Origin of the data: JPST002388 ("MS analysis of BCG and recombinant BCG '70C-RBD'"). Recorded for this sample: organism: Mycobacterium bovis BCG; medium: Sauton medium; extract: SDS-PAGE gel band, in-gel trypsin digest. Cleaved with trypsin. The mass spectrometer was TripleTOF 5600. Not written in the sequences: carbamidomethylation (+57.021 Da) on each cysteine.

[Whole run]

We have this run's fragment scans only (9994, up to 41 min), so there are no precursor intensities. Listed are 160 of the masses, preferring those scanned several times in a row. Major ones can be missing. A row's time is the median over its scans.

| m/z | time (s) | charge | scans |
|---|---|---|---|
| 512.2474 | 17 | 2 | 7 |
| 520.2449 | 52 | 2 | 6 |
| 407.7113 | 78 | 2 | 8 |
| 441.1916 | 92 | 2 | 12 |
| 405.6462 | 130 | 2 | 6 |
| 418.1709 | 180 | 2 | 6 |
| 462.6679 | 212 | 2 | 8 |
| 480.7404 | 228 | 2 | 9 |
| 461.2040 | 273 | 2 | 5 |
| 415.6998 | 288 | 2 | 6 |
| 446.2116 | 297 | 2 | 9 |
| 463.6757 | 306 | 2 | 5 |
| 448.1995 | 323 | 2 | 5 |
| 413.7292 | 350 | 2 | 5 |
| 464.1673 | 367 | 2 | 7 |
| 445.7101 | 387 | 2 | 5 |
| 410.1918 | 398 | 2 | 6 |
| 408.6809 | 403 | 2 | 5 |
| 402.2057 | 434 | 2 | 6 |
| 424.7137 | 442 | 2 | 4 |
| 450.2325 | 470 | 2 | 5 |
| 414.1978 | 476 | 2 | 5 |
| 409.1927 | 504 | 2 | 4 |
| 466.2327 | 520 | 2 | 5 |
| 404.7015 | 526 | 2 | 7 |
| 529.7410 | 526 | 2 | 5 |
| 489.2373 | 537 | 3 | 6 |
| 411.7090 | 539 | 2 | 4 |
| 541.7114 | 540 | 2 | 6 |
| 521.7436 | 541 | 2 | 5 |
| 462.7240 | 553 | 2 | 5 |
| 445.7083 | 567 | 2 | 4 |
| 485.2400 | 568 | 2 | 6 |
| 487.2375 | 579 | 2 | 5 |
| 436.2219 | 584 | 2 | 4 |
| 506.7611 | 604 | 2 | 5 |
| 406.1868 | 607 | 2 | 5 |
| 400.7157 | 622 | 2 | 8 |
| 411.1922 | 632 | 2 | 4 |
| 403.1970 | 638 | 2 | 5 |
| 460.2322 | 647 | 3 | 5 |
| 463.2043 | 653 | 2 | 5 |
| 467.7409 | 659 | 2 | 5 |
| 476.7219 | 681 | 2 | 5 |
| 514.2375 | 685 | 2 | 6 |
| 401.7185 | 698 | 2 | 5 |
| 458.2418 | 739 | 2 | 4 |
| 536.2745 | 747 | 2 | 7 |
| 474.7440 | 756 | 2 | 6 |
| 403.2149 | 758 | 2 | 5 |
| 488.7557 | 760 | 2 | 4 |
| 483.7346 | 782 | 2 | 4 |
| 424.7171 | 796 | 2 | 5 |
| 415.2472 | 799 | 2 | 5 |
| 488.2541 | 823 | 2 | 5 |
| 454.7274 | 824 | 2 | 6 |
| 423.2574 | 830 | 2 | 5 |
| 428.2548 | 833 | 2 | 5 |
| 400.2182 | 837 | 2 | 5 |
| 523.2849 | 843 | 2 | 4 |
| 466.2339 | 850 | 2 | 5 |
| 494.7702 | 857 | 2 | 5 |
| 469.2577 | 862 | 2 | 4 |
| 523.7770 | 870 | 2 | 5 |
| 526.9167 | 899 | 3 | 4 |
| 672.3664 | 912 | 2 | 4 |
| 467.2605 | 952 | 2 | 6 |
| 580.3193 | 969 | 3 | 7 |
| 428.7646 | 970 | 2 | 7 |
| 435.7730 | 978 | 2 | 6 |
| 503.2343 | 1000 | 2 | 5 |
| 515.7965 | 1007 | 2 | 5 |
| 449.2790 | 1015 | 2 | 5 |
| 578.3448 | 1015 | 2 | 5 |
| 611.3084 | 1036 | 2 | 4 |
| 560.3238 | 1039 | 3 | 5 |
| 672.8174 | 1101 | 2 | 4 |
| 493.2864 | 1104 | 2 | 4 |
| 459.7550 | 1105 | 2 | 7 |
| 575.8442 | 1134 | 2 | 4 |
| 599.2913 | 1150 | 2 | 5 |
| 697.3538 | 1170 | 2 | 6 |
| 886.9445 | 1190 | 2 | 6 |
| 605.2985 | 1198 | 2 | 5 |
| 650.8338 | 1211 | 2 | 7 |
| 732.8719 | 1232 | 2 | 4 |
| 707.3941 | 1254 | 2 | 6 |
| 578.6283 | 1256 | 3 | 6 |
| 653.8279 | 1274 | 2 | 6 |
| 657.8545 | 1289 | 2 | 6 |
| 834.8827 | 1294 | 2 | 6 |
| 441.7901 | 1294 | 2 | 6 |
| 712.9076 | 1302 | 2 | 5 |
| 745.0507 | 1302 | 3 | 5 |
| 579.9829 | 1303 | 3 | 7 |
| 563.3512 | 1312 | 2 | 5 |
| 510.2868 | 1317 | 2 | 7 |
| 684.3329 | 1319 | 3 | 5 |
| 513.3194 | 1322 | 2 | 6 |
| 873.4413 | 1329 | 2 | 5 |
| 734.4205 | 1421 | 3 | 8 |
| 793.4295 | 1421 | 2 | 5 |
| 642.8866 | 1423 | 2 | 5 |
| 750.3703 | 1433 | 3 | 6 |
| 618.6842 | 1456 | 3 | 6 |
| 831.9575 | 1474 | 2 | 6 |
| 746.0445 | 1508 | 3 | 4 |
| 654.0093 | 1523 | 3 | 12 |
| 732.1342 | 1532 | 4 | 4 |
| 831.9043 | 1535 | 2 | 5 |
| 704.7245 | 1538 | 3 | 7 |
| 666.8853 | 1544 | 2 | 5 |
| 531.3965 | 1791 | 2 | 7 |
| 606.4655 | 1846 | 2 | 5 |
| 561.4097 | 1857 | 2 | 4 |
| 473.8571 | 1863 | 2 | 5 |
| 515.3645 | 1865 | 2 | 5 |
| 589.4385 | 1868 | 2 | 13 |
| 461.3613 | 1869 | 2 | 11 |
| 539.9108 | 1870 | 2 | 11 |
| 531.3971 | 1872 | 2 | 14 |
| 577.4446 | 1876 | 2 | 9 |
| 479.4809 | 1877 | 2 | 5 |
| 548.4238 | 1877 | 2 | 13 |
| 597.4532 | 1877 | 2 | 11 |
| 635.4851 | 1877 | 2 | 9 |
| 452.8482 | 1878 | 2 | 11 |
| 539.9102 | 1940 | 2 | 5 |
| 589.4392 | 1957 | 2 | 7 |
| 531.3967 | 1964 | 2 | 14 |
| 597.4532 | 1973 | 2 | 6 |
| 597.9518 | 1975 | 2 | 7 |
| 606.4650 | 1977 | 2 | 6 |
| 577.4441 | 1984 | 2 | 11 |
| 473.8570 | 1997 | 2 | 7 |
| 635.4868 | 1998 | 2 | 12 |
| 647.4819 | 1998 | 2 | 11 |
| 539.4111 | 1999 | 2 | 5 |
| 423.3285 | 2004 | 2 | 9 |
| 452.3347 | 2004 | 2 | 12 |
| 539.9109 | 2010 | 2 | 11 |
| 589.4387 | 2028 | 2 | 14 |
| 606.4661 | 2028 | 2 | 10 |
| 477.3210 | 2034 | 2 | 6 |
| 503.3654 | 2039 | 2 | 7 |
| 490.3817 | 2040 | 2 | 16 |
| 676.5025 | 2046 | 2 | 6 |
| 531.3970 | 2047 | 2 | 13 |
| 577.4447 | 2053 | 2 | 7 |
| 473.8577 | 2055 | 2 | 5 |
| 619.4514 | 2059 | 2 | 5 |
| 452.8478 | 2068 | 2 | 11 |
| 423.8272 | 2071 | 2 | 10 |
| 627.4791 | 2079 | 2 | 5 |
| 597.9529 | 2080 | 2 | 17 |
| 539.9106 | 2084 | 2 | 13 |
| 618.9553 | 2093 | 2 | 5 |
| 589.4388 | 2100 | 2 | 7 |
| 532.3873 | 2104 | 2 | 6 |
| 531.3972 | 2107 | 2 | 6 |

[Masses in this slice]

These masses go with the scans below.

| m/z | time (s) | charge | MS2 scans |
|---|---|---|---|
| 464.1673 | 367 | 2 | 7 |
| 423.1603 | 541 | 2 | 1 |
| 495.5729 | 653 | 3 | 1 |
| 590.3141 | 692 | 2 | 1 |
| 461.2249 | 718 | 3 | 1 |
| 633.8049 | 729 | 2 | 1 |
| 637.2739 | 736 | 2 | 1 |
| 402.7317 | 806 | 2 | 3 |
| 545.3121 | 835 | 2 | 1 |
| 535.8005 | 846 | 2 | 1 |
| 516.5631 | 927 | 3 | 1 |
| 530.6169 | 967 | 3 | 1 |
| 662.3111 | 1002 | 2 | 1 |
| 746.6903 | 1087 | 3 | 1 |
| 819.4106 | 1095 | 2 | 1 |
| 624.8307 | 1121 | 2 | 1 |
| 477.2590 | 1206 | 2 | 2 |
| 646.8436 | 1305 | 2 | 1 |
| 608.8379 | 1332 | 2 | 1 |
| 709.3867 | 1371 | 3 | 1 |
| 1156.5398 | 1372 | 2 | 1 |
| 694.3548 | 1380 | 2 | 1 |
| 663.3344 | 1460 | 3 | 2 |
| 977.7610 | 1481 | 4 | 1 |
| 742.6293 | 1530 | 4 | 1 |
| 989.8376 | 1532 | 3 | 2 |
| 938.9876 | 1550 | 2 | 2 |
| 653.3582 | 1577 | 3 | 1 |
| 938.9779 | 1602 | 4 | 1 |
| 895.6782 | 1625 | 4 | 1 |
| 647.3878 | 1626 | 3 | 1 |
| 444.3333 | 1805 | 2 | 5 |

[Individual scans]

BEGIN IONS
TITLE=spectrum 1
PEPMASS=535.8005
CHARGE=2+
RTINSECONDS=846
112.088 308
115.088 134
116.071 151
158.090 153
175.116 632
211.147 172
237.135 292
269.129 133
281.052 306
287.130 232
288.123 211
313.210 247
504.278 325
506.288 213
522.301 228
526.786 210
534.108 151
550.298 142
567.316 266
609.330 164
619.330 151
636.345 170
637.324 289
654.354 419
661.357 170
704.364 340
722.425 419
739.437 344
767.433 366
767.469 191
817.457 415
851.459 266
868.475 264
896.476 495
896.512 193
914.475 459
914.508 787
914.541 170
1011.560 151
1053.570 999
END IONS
Best match: RPLAESLER (high, 99%)
Ion assignments: imm(R-NH3) at 112.09; y1-NH3 at 158.09; y1 at 175.12; internal PL at 211.15; b2-NH3 at 237.14; y2-NH3 at 287.13; y4 at 504.28; p-H2O^2+ at 526.79; b5-NH3 at 550.30; b5 at 567.32; b6-H2O at 636.35; b6-NH3 at 637.32; b6 at 654.35; y6 at 704.36; a7 at 739.44; b7 at 767.43; y7 at 817.46; a8 at 868.48; b8 at 896.48; y8 at 914.51

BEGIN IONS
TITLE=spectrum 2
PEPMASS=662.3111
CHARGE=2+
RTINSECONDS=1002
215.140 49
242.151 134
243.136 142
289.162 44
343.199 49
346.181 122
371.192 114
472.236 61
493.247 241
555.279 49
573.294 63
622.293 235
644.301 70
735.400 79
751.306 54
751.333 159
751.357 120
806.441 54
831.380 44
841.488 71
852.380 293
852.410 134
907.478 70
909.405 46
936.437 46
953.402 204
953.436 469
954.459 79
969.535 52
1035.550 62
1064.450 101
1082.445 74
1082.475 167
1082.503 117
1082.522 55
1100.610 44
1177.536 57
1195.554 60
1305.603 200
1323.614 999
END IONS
Best match: GALETTEEFGNR (high, 99%)
Ion assignments: internal LE-CO at 215.14; b3 at 242.15; internal LE at 243.14; y2 at 289.16; a4 at 343.20; y3 at 346.18; b4 at 371.19; b5 at 472.24; y4 at 493.25; b6-H2O at 555.28; b6 at 573.29; y5 at 622.29; y6 at 751.33; b8 at 831.38; y7 at 852.38; y8 at 953.44; y9-H2O at 1064.45; y9 at 1082.48; y10-H2O at 1177.54; y10 at 1195.55; p at 1323.61

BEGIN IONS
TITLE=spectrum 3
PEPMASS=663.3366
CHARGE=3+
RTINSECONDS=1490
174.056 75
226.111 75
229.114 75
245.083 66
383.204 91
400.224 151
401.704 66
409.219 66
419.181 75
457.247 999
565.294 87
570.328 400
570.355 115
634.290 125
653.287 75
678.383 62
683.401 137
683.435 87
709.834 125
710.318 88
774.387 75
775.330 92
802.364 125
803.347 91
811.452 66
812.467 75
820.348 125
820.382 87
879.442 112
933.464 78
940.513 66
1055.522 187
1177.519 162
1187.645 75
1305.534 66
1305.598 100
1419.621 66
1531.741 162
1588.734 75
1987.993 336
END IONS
Best match: ITW[+31.9898]SNWIDEQLLGPQR (low, 45%); else ITWSNW[+31.9898]IDEQLLGPQR (very low, 30%)
The fragments leave the site open.
Ion assignments (top candidate): internal ID at 229.11; y3-NH3 at 383.20; y3 at 400.22; y4 at 457.25; y5 at 570.33; b5 at 634.29; y6 at 683.44; b6-H2O at 802.36; b6-NH3 at 803.35; y7 at 811.45; b6 at 820.35; b7 at 933.46; y8 at 940.51; y9 at 1055.52; b9 at 1177.52; b10 at 1305.60; b12 at 1531.74; b13 at 1588.73; p at 1987.99

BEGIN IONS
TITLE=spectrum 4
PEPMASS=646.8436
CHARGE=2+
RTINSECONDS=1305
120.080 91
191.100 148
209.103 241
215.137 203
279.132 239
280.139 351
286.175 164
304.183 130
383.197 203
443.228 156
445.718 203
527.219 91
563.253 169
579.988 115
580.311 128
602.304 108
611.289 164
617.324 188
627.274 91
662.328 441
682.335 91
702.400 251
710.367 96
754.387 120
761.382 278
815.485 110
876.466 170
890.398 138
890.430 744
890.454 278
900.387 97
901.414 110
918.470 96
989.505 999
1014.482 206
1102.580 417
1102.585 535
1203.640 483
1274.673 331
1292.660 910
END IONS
Best match: AHAPADVVEVLTA (high, 99%)
Ion assignments: y2 at 191.10; b2 at 209.10; internal LT at 215.14; b3 at 280.14; y3-H2O at 286.18; y3 at 304.18; b9^2+ at 445.72; b6 at 563.25; b12^2+ at 602.30; b7 at 662.33; b8 at 761.38; b9 at 890.43; b10 at 989.51; b11 at 1102.59; b12 at 1203.64; p at 1292.66

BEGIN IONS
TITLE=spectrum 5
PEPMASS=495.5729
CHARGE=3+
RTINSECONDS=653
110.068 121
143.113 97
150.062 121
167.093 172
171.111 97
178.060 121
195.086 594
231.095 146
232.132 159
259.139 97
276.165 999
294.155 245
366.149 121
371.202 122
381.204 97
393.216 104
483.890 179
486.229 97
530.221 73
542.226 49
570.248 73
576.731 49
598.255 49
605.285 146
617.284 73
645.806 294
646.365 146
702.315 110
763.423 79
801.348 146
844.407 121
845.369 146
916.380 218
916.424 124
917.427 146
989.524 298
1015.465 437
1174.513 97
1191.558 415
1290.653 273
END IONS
Best match: GHVATEEDRVDTR (fairly high, 90%)
Ion assignments: a2 at 167.09; internal VA at 171.11; b2 at 195.09; internal TE at 231.10; y2-NH3 at 259.14; y2 at 276.17; b3 at 294.16; internal DRV at 371.20; y6^2+ at 381.20; internal DRVD at 486.23; internal EEDR at 530.22; b11^2+ at 605.29; y11^2+ at 645.81; y5 at 646.37; y10-NH3 at 1174.51; y10 at 1191.56; y11 at 1290.65

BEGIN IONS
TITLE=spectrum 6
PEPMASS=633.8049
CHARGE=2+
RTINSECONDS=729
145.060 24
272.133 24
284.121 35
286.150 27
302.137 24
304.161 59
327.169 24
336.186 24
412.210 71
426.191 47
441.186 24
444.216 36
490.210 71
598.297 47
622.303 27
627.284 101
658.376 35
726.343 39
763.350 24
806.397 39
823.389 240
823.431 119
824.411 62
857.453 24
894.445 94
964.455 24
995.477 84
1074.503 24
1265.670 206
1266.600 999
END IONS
Best match: AAETAPVHGEER (high, 99%)
Ion assignments: b3 at 272.13; internal AET-H2O at 284.12; y2-H2O at 286.15; internal AET at 302.14; y2 at 304.16; y7^2+ at 412.21; b5-H2O at 426.19; b5 at 444.22; y4 at 490.21; y11^2+ at 598.30; b7-H2O at 622.30; y5 at 627.28; y6 at 726.34; y7-NH3 at 806.40; y7 at 823.39; y8 at 894.45; y9 at 995.48; b11-H2O at 1074.50; p at 1266.60

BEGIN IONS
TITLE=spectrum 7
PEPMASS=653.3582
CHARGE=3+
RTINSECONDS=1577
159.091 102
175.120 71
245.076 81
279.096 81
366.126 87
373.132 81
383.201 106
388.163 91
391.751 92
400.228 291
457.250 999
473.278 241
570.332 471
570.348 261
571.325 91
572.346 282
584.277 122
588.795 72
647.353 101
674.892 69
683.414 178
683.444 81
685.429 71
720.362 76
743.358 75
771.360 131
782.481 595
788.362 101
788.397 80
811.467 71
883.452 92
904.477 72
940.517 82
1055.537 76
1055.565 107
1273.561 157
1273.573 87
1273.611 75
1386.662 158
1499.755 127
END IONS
Best match: YDSLLQALGNTPLVGLQR (high, 99%)
Ion assignments: y1 at 175.12; b2 at 279.10; b3 at 366.13; y7^2+ at 391.75; y4 at 473.28; y5 at 572.35; p-H2O^3+ at 647.35; y13-H2O^2+ at 674.89; y6 at 685.43; b6 at 720.36; y7 at 782.48; b8 at 904.48; b12 at 1273.61

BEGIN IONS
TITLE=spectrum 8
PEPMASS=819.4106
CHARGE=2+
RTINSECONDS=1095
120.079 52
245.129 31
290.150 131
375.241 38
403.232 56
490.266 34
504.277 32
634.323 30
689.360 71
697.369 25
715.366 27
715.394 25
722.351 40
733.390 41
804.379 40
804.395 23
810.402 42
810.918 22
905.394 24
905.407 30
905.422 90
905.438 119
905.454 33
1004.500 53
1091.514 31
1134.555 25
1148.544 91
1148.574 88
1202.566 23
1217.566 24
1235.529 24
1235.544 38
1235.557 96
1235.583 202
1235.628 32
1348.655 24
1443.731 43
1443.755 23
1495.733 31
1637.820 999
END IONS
Best match: AAFISGSVTDGQTIDR (high, 99%)
Ion assignments: imm(F) at 120.08; b3 at 290.15; a4 at 375.24; b4 at 403.23; b5 at 490.27; y4 at 504.28; b7 at 634.32; y6 at 689.36; b8-H2O at 715.37; b8 at 733.39; y7 at 804.38; p-H2O^2+ at 810.40; p-NH3^2+ at 810.92; y8 at 905.44; y9 at 1004.50; y10 at 1091.51; b12 at 1134.56; y11 at 1148.54; b13-H2O at 1217.57; b13 at 1235.58; b14 at 1348.66; y14 at 1495.73; p at 1637.82

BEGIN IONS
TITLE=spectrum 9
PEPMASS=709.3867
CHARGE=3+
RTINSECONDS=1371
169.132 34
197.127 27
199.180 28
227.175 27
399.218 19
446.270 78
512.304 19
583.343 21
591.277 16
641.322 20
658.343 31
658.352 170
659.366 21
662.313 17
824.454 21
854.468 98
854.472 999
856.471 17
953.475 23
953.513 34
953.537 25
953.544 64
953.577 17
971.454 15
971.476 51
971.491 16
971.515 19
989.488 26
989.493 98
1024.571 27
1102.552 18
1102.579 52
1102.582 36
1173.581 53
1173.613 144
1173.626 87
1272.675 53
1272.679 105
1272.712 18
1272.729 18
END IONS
Best match: ILGEVAGTTM[+15.9949]LAVPVPDSALR (fairly high, 90%)
Ion assignments: internal VP-CO at 169.13; internal VP at 197.13; a2 at 199.18; b2 at 227.18; internal LGEV at 399.22; y4 at 446.27; b5 at 512.30; b6 at 583.34; y6-NH3 at 641.32; y6 at 658.35; y6 isotope at 659.37; b9-H2O at 824.45; y8 at 854.47; y9 at 953.54; b10-H2O at 971.49; b10 at 989.49; y10 at 1024.57; b11 at 1102.58; b12 at 1173.61; b13 at 1272.68

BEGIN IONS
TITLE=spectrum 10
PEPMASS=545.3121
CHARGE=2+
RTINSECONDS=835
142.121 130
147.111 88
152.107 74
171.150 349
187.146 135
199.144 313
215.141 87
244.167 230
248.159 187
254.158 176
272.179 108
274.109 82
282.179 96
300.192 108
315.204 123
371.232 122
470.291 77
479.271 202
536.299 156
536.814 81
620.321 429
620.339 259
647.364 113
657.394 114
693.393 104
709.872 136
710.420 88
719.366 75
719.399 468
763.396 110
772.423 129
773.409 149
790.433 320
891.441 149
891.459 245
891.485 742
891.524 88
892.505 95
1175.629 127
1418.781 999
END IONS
Best match: VVTAVGSEVTK (high, 99%)
Ion assignments: y1 at 147.11; a2 at 171.15; b2 at 199.14; y2 at 248.16; b3-H2O at 282.18; b3 at 300.19; b4 at 371.23; b5 at 470.29; p-H2O^2+ at 536.30; p-NH3^2+ at 536.81; y6 at 620.32; y7 at 719.40; y8-H2O at 772.42; y8-NH3 at 773.41; y8 at 790.43; y9 at 891.49

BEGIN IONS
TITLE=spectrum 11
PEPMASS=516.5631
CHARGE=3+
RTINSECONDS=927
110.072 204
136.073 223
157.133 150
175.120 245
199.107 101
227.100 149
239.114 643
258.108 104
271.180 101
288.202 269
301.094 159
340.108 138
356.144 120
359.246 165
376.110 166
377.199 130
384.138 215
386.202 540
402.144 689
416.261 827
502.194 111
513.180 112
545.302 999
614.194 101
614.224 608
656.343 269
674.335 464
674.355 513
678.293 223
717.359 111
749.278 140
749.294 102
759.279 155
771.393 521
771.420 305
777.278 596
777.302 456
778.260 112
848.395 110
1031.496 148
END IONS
Best match: THM[+31.9898]PDYPEEGALR (fairly high, 90%)
Ion assignments: imm(H) at 110.07; imm(Y) at 136.07; y1 at 175.12; internal PE-CO at 199.11; internal PE at 227.10; b2 at 239.11; internal EGA at 258.11; y2-NH3 at 271.18; y2 at 288.20; internal HM[+31.9898] at 301.09; internal PEE at 356.14; y7-H2O^2+ at 377.20; y7^2+ at 386.20; b3 at 402.14; y4 at 416.26; b8^2+ at 502.19; internal HM[+31.9898]PD at 513.18; y5 at 545.30; b5 at 614.22; a6 at 749.29; b6-H2O at 759.28; y7 at 771.39; b6 at 777.28

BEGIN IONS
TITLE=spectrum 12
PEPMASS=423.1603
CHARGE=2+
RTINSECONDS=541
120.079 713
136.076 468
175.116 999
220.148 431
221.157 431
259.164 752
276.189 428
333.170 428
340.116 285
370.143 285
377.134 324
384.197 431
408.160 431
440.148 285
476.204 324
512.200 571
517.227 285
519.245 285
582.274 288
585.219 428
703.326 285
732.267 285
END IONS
Best match: unassigned

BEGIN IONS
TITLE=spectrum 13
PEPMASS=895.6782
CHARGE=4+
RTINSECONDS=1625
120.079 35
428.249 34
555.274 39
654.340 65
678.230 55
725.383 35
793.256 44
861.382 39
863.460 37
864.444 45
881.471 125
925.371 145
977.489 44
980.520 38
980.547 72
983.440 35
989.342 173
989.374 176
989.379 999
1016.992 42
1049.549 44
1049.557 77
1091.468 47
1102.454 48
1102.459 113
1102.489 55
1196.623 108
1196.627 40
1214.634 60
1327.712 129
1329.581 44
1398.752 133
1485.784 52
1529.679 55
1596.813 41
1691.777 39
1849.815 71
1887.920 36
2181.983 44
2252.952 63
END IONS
Best match: VGTPAEVAGVVSFLASEDASYISGAVIPVDGGM[+15.9949]GM[+15.9949]GH (fairly high, 90%)
Ion assignments: imm(F) at 120.08; b6 at 555.27; b7 at 654.34; y7 at 678.23; b8 at 725.38; y8 at 793.26; b10-H2O at 863.46; b10 at 881.47; y10-CH4SO at 925.37; b11 at 980.55; y20^2+ at 983.44; y10 at 989.38; b12-H2O at 1049.56; y22^2+ at 1091.47; y11 at 1102.46; b13-H2O at 1196.63; b13 at 1214.63; b14 at 1327.71; y14 at 1329.58; b15 at 1398.75; b16 at 1485.78; y16 at 1529.68; b17-H2O at 1596.81; b20 at 1887.92; y23 at 2252.95

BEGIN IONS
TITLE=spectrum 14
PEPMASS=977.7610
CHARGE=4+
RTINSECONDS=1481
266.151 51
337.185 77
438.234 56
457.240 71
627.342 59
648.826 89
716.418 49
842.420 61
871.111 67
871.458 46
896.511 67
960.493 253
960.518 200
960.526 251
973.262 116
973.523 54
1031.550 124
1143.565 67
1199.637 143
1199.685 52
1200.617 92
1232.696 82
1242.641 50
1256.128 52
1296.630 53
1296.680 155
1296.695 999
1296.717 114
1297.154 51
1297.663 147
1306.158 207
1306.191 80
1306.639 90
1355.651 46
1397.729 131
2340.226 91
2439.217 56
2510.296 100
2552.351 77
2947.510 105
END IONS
Best match: ALSNAGLSAADIDGVIVTTNTHFLQTPPAAPM[+15.9949]VAASLGAK picked at isotope +1 (fairly high, 90%)
Ion assignments: internal PPA at 266.15; internal PPAA at 337.19; b5 at 457.24; b7 at 627.34; y8 at 716.42; y10-CH4SO at 896.51; y10 at 960.52; p-NH3^4+ at 973.26; p-NH3^4+ isotope at 973.52; y11 at 1031.55; y14-CH4SO at 1232.70; y14 at 1296.70; b26-H2O^2+ at 1297.15; b26-NH3^2+ at 1297.66; b26^2+ at 1306.16; b26^2+ isotope at 1306.64; b15 at 1355.65; y15 at 1397.73; y23 at 2340.23; y24 at 2439.22; b25 at 2510.30; y25 at 2552.35; b30 at 2947.51

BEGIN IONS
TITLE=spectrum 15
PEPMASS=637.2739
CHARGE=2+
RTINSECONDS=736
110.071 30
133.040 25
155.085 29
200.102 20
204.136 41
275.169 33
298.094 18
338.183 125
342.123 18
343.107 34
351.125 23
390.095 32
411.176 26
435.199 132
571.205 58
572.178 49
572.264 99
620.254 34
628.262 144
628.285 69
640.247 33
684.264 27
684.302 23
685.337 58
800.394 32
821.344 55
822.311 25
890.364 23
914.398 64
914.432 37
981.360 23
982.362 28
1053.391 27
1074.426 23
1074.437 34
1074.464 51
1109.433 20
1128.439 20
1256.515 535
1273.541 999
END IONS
Best match: QACNDLHCAGK (high, 99%)
Ion assignments: imm(H) at 110.07; imm(C(cam)) at 133.04; b2 at 200.10; y2 at 204.14; y3 at 275.17; b3-H2O at 342.12; b3-NH3 at 343.11; b7-H2O^2+ at 411.18; y4 at 435.20; b5-H2O at 571.21; b5-NH3 at 572.18; y5 at 572.26; p-H2O^2+ at 628.26; b6-H2O at 684.26; y6 at 685.34; y7 at 800.39; b7-H2O at 821.34; b7-NH3 at 822.31; y8 at 914.40; b8-H2O at 981.36; b8-NH3 at 982.36; b9-NH3 at 1053.39; y9 at 1074.44; b10-H2O at 1109.43; y10-NH3 at 1128.44; p at 1273.54

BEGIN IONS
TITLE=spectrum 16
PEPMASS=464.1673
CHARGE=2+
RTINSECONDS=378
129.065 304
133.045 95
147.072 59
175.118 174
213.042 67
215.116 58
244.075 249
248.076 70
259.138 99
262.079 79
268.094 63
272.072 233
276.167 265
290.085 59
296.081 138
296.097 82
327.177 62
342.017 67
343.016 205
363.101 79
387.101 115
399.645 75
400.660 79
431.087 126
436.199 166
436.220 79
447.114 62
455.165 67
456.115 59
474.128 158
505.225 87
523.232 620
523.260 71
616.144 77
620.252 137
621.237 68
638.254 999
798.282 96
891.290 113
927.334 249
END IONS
Best match: not identified

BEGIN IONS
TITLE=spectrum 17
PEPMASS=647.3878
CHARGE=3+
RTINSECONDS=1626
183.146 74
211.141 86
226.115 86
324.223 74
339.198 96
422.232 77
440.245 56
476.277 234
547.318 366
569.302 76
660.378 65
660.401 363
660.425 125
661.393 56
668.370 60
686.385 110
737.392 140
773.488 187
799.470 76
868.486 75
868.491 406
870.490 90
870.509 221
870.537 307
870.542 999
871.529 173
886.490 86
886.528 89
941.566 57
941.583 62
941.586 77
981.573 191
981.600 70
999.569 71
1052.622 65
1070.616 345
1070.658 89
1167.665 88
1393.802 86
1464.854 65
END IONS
Best match: FPQLTVLSIAPLLASTIR (high, 99%)
Ion assignments: internal PL-CO at 183.15; internal PL at 211.14; internal PQ at 226.12; internal PLL at 324.22; internal PQL at 339.20; internal PQLT at 440.25; y4 at 476.28; y5 at 547.32; b5-H2O at 569.30; y6 at 660.40; b6-H2O at 668.37; b6 at 686.39; y7 at 773.49; b7 at 799.47; b8-H2O at 868.49; y8 at 870.54; b8 at 886.49; y9 at 941.58; b9-H2O at 981.57; b9 at 999.57; b10-H2O at 1052.62; b10 at 1070.62; b11 at 1167.67; b13 at 1393.80; b14 at 1464.85

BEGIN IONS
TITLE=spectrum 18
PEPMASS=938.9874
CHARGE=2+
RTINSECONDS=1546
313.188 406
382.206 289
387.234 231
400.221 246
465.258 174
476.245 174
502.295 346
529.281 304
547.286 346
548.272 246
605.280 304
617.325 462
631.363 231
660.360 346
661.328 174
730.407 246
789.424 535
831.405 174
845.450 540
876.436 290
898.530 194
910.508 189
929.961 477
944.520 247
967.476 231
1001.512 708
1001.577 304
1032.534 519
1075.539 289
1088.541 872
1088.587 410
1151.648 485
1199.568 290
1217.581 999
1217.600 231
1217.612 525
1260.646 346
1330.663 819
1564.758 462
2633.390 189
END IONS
Best match: AIQSFLESGVDLDDVLR (high, 99%)
Ion assignments: b3 at 313.19; b4-H2O at 382.21; b4 at 400.22; internal IQSF at 476.25; y4 at 502.30; b5-H2O at 529.28; b5 at 547.29; y5 at 617.33; b6 at 660.36; y6 at 730.41; b7 at 789.42; y7 at 845.45; b8 at 876.44; p-H2O^2+ at 929.96; y8 at 944.52; y9 at 1001.51; b10 at 1032.53; y10 at 1088.54; y11-H2O at 1199.57; y11 at 1217.60; b12 at 1260.65; y12 at 1330.66; y14 at 1564.76

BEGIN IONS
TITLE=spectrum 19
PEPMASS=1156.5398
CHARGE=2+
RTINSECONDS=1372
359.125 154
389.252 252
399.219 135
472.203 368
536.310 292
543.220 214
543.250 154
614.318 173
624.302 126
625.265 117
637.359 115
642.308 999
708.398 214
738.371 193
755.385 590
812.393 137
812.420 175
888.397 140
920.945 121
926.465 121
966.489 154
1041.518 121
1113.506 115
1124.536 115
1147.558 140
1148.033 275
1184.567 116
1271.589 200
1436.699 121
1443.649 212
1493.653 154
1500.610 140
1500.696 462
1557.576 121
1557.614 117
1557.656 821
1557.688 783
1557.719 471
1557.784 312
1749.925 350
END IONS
Best match: DQDIAVIGGGDSAM[+15.9949]EEATFLTR (high, 99%)
Ion assignments: b3 at 359.13; y3 at 389.25; internal DIAV at 399.22; b4 at 472.20; y4 at 536.31; b5 at 543.25; a6 at 614.32; b6-H2O at 624.30; b6-NH3 at 625.27; y5 at 637.36; b6 at 642.31; y6 at 708.40; b7-NH3 at 738.37; b7 at 755.39; b8 at 812.42; y18^2+ at 920.95; b10 at 926.47; y8 at 966.49; b11 at 1041.52; y9 at 1113.51; p-CH4SO^2+ at 1124.54; p-H2O^2+ at 1147.56; p-NH3^2+ at 1148.03; y10 at 1184.57; y11 at 1271.59; y13 at 1443.65; y14 at 1500.70; y15 at 1557.69

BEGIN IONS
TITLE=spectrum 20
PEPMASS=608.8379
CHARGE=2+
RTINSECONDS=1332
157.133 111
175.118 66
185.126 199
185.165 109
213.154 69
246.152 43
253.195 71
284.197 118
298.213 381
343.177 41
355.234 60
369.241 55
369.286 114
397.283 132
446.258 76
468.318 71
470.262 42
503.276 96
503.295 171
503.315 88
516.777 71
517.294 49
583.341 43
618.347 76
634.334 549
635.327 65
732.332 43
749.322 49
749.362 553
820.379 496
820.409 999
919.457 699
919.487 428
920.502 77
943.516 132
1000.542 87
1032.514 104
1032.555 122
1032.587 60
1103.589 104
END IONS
Best match: LAIVADMGSLAR (high, 99%)
Ion assignments: a2 at 157.13; y1 at 175.12; b2 at 185.13; y2 at 246.15; internal AIV at 284.20; b3 at 298.21; internal AIVA at 355.23; a4 at 369.29; b4 at 397.28; b5 at 468.32; y5 at 503.30; y10^2+ at 516.78; b6 at 583.34; y6 at 634.33; y7-NH3 at 732.33; y7 at 749.36; y8 at 820.41; y9 at 919.46; y10 at 1032.56; y11 at 1103.59

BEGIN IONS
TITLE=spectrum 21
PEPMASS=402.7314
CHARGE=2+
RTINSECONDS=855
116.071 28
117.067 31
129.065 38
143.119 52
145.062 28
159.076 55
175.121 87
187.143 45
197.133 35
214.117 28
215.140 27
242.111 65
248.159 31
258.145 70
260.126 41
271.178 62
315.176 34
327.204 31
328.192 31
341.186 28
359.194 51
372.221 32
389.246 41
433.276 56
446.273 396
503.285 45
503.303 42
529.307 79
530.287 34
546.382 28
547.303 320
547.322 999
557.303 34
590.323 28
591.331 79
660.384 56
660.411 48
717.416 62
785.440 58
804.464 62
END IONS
Best match: SGITGTLR (high, 99%)
Ion assignments: a2 at 117.07; b2 at 145.06; internal TG at 159.08; y1 at 175.12; internal IT-CO at 187.14; internal IT-H2O at 197.13; internal IT at 215.14; internal TGT-H2O at 242.11; b3 at 258.15; internal TGT at 260.13; y2-NH3 at 271.18; b4-H2O at 341.19; b4 at 359.19; y3-NH3 at 372.22; y3 at 389.25; y4 at 446.27; y5-H2O at 529.31; y5-NH3 at 530.29; y5 at 547.32; y6 at 660.41; y7 at 717.42; p at 804.46

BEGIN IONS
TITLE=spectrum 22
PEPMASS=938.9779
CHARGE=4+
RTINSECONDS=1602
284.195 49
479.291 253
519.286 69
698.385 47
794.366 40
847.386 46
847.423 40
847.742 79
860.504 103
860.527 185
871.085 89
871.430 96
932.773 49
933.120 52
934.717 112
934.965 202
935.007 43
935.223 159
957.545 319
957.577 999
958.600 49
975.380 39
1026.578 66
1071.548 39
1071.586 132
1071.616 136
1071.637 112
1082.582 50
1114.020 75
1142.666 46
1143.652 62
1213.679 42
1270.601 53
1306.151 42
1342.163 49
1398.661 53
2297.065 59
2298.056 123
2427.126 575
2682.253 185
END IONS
Best match: IGLVN[+0.9840]DVYDDADQTLAAAHATAAEIAANPPLAVYGIK (medium, 65%); else IGLVNDVYDDADQ[+0.9840]TLAAAHATAAEIAANPPLAVYGIK (very low, 10%)
The fragments leave the site open.
Ion assignments (top candidate): b3 at 284.20; y9^2+ at 479.29; y8 at 860.53; p-NH3^4+ at 934.72; p-NH3^4+ isotope at 934.97; p-NH3^4+ 2nd isotope at 935.22; y9 at 957.58; y10 at 1071.62; b22^2+ at 1114.02; y11 at 1142.67; y11 isotope at 1143.65; y12 at 1213.68; b25^2+ at 1270.60; b26^2+ at 1306.15; b28^2+ at 1398.66; b23 at 2298.06; b24 at 2427.13; b27 at 2682.25

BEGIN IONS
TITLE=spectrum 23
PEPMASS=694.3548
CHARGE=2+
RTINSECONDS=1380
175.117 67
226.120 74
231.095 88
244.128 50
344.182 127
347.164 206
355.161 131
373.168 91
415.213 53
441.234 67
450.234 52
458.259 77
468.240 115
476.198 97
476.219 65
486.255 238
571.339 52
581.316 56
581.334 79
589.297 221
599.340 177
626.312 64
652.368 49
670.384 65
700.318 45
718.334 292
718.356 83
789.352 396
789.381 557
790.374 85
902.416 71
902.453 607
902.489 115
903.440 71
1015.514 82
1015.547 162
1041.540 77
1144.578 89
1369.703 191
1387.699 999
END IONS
Best match: AATELIAELEGDR (high, 99%)
Ion assignments: y1 at 175.12; b3-H2O at 226.12; internal TE at 231.10; b3 at 244.13; internal TEL at 344.18; y3 at 347.16; b4-H2O at 355.16; b4 at 373.17; internal ATEL at 415.21; a5 at 458.26; b5-H2O at 468.24; y4 at 476.22; b5 at 486.26; a6 at 571.34; b6-H2O at 581.33; y5 at 589.30; b6 at 599.34; b7-H2O at 652.37; b7 at 670.38; y6-H2O at 700.32; y6 at 718.33; y7 at 789.38; y7 isotope at 790.37; y8 at 902.45; y9 at 1015.55; b10 at 1041.54; y10 at 1144.58; p at 1387.70

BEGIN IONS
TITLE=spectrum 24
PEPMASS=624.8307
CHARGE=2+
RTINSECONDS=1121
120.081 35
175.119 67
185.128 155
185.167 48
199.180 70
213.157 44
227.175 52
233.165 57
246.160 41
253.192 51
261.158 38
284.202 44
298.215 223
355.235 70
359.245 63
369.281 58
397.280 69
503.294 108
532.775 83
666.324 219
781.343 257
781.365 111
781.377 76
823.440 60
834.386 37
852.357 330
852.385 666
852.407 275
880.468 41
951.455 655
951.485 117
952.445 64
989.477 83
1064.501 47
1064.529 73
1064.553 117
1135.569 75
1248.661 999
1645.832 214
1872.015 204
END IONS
Relative to scan 20, the neutral mass is about 31.99 Da heavier. Recurring here: that scan's b2, b3, b4, y1 and y5. Shifted by that mass: that scan's y6 to 666.32, y7 to 781.34, y8 to 852.39, y9 to 951.46, y10 to 1064.53.
Best match: LAIVADM[+31.9898]GSLAR (fairly high, 90%)
Ion assignments: y1 at 175.12; b2 at 185.13; internal IV-CO at 185.17; internal IV at 213.16; y2 at 246.16; internal AIV at 284.20; b3 at 298.22; internal AIVA at 355.24; y3 at 359.25; a4 at 369.28; b4 at 397.28; y5 at 503.29; y10^2+ at 532.78; y6 at 666.32; y7 at 781.34; y8-H2O at 834.39; y8 at 852.39; y9 at 951.46; y9 isotope at 952.45; y10 at 1064.53; y11 at 1135.57; p at 1248.66

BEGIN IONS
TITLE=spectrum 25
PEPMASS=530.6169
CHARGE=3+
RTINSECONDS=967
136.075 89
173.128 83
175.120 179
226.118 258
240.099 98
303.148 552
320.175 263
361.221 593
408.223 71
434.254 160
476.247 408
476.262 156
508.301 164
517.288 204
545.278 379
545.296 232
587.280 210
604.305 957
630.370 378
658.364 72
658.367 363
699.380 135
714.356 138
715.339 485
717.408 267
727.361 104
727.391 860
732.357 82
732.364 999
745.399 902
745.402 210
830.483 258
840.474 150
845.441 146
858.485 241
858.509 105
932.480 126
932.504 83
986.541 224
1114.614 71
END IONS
Best match: YRPQLSIQQDSVR (high, 99%)
Ion assignments: imm(Y) at 136.08; y1 at 175.12; internal PQ at 226.12; b2-NH3 at 303.15; b2 at 320.18; y3 at 361.22; y4 at 476.25; y12^3+ at 476.26; a4 at 517.29; b4 at 545.28; y5-NH3 at 587.28; y5 at 604.31; a5 at 630.37; b5 at 658.37; y6-H2O at 714.36; y6-NH3 at 715.34; a6 at 717.41; b6-H2O at 727.39; y6 at 732.36; b6 at 745.40; a7 at 830.48; b7-H2O at 840.47; y7 at 845.44; b7 at 858.49; y8 at 932.48; b8 at 986.54; b9 at 1114.61

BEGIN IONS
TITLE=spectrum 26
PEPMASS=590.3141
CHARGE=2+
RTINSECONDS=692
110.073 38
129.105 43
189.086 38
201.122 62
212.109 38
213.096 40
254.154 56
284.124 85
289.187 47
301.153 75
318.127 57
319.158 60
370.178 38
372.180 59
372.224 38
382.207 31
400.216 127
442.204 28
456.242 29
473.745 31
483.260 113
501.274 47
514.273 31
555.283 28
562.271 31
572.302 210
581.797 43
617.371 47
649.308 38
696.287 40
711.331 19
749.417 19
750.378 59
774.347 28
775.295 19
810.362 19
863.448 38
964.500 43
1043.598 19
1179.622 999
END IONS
Best match: unknown

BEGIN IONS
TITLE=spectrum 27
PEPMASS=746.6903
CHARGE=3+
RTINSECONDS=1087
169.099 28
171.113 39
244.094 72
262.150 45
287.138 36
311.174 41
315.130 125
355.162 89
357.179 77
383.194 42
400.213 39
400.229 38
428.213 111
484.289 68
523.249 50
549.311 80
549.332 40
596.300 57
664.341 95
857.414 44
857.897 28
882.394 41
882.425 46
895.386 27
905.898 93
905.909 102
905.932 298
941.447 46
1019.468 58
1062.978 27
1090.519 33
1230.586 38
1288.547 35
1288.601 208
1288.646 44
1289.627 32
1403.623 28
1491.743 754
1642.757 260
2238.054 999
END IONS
Best match: no confident match

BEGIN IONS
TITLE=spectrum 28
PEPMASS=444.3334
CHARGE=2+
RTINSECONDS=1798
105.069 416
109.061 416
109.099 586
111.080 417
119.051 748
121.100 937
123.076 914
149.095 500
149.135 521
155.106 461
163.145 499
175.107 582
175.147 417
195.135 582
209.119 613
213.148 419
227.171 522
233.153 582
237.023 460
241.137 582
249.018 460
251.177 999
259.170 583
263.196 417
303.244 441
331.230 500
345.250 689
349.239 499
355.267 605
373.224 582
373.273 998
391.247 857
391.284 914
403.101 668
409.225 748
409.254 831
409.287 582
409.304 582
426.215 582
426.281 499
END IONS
Best match: no reliable match

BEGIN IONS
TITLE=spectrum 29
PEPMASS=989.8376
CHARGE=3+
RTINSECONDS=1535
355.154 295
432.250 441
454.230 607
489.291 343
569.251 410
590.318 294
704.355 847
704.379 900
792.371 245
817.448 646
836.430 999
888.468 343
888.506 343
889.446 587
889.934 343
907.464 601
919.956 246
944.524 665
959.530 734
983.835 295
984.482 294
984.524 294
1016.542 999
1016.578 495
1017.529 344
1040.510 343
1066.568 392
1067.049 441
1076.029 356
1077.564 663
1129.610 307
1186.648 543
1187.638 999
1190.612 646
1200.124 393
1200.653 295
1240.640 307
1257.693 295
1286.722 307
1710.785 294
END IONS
Best match: VDPAADPAVAGLLGCGVM[+15.9949]AGLGAAINTGGVTR (high, 99%)
Ion assignments: y4 at 432.25; b5 at 454.23; y5 at 489.29; b6 at 569.25; y6 at 590.32; y7 at 704.38; y8 at 817.45; b9 at 836.43; y9 at 888.51; y19^2+ at 889.45; y19^2+ isotope at 889.93; b10 at 907.46; y10 at 959.53; p-H2O^3+ at 983.84; y11 at 1016.54; y11 isotope at 1017.53; y23^2+ at 1066.57; b12 at 1077.56; y12 at 1129.61; y13 at 1186.65; b13 at 1190.61; y26^2+ at 1200.12; y14-NH3 at 1240.64; y14 at 1257.69; b18 at 1710.79

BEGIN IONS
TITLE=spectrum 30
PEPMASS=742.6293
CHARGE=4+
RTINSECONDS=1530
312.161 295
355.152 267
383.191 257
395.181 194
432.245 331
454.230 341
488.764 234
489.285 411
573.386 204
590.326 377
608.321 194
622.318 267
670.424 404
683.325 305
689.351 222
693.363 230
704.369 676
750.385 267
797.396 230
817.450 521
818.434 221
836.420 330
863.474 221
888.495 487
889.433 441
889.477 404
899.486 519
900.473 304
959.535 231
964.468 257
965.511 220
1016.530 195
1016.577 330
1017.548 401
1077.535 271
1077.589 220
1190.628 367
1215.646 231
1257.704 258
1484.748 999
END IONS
Same neutral mass as scan 29, at another charge and at about the same time. Shared peaks include scan 29's y6, y7, y8, y9, y10, y11, y14 and y19^2+.
Best match: VDPAADPAVAGLLGCGVM[+15.9949]AGLGAAINTGGVTR (high, 99%)
Ion assignments: b3 at 312.16; b4 at 383.19; y4 at 432.25; b5 at 454.23; y5 at 489.29; y6 at 590.33; y7 at 704.37; y8 at 817.45; b9-H2O at 818.43; b9 at 836.42; y9 at 888.50; y19^2+ at 889.43; y10 at 959.54; b11 at 964.47; y11 at 1016.53; b12 at 1077.54; b13 at 1190.63; y14 at 1257.70

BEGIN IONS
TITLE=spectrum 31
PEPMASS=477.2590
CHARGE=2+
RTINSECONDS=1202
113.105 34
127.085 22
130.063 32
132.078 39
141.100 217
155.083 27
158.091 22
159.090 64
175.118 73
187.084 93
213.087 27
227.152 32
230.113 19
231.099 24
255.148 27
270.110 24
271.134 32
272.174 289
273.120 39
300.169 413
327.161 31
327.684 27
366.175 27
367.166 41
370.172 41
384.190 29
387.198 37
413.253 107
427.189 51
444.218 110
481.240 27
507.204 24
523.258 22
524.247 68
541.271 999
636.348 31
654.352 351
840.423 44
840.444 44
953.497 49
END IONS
Best match: LWLPGPDR (fairly high, 90%)
Ion assignments: internal PG-CO at 127.09; internal PG at 155.08; y1-NH3 at 158.09; imm(W) at 159.09; y1 at 175.12; internal PD at 213.09; internal GPD at 270.11; y5^2+ at 271.13; a2 at 272.17; y2-NH3 at 273.12; b2 at 300.17; y6^2+ at 327.68; y3-NH3 at 370.17; y3 at 387.20; b3 at 413.25; y4-NH3 at 427.19; y4 at 444.22; y5-H2O at 523.26; y5-NH3 at 524.25; y5 at 541.27; y6-H2O at 636.35; y6 at 654.35; y7 at 840.44

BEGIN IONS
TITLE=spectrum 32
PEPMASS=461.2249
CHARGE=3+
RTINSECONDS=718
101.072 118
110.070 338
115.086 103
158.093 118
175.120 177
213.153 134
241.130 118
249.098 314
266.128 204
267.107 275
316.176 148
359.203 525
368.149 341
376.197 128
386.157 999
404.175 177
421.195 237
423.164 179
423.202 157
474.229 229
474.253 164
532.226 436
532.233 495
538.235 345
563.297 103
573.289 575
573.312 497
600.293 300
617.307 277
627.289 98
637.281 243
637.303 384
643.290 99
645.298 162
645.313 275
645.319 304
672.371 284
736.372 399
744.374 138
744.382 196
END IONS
Best match: HEHQLVVDTM[+15.9949]R picked at isotope +1 (fairly high, 90%)
Ion assignments: imm(Q) at 101.07; imm(H) at 110.07; y1-NH3 at 158.09; y1 at 175.12; b2-H2O at 249.10; internal HQ at 266.13; b2 at 267.11; y3-CH4SO at 359.20; b3-H2O at 386.16; b3 at 404.18; y3 at 423.20; y4-CH4SO at 474.23; b4 at 532.23; y4 at 538.24; b5-H2O at 627.29; y5 at 637.30; b5 at 645.31; y6-CH4SO at 672.37; y6 at 736.37; b6 at 744.38

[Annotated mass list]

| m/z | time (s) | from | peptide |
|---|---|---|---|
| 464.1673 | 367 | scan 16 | unknown |
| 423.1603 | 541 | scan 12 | unknown |
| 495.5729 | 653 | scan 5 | GHVATEEDRVDTR |
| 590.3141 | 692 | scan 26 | unknown |
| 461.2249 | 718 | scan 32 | HEHQLVVDTM[+15.9949]R picked at isotope +1 |
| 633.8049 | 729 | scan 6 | AAETAPVHGEER |
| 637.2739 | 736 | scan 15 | QACNDLHCAGK |
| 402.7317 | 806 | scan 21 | SGITGTLR |
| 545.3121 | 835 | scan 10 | VVTAVGSEVTK |
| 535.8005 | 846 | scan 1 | RPLAESLER |
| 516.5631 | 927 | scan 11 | THM[+31.9898]PDYPEEGALR |
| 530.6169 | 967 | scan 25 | YRPQLSIQQDSVR |
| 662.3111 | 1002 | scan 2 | GALETTEEFGNR |
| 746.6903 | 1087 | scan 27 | unknown |
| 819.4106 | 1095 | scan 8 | AAFISGSVTDGQTIDR |
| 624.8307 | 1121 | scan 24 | LAIVADM[+31.9898]GSLAR |
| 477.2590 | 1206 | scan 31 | LWLPGPDR |
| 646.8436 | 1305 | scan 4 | AHAPADVVEVLTA |
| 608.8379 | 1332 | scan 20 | LAIVADMGSLAR |
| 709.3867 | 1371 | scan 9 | ILGEVAGTTM[+15.9949]LAVPVPDSALR |
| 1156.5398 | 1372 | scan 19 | DQDIAVIGGGDSAM[+15.9949]EEATFLTR |
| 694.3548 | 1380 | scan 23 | AATELIAELEGDR |
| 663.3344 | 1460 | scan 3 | ITW[+31.9898]SNWIDEQLLGPQR (only a guess) |
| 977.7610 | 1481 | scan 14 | ALSNAGLSAADIDGVIVTTNTHFLQTPPAAPM[+15.9949]VAASLGAK picked at isotope +1 |
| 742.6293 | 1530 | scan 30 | VDPAADPAVAGLLGCGVM[+15.9949]AGLGAAINTGGVTR |
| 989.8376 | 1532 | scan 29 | VDPAADPAVAGLLGCGVM[+15.9949]AGLGAAINTGGVTR |
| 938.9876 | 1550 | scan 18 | AIQSFLESGVDLDDVLR |
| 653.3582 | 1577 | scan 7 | YDSLLQALGNTPLVGLQR |
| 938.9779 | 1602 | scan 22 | IGLVN[+0.9840]DVYDDADQTLAAAHATAAEIAANPPLAVYGIK (uncertain) |
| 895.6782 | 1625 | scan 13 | VGTPAEVAGVVSFLASEDASYISGAVIPVDGGM[+15.9949]GM[+15.9949]GH |
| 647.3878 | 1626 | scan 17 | FPQLTVLSIAPLLASTIR |
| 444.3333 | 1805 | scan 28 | unknown |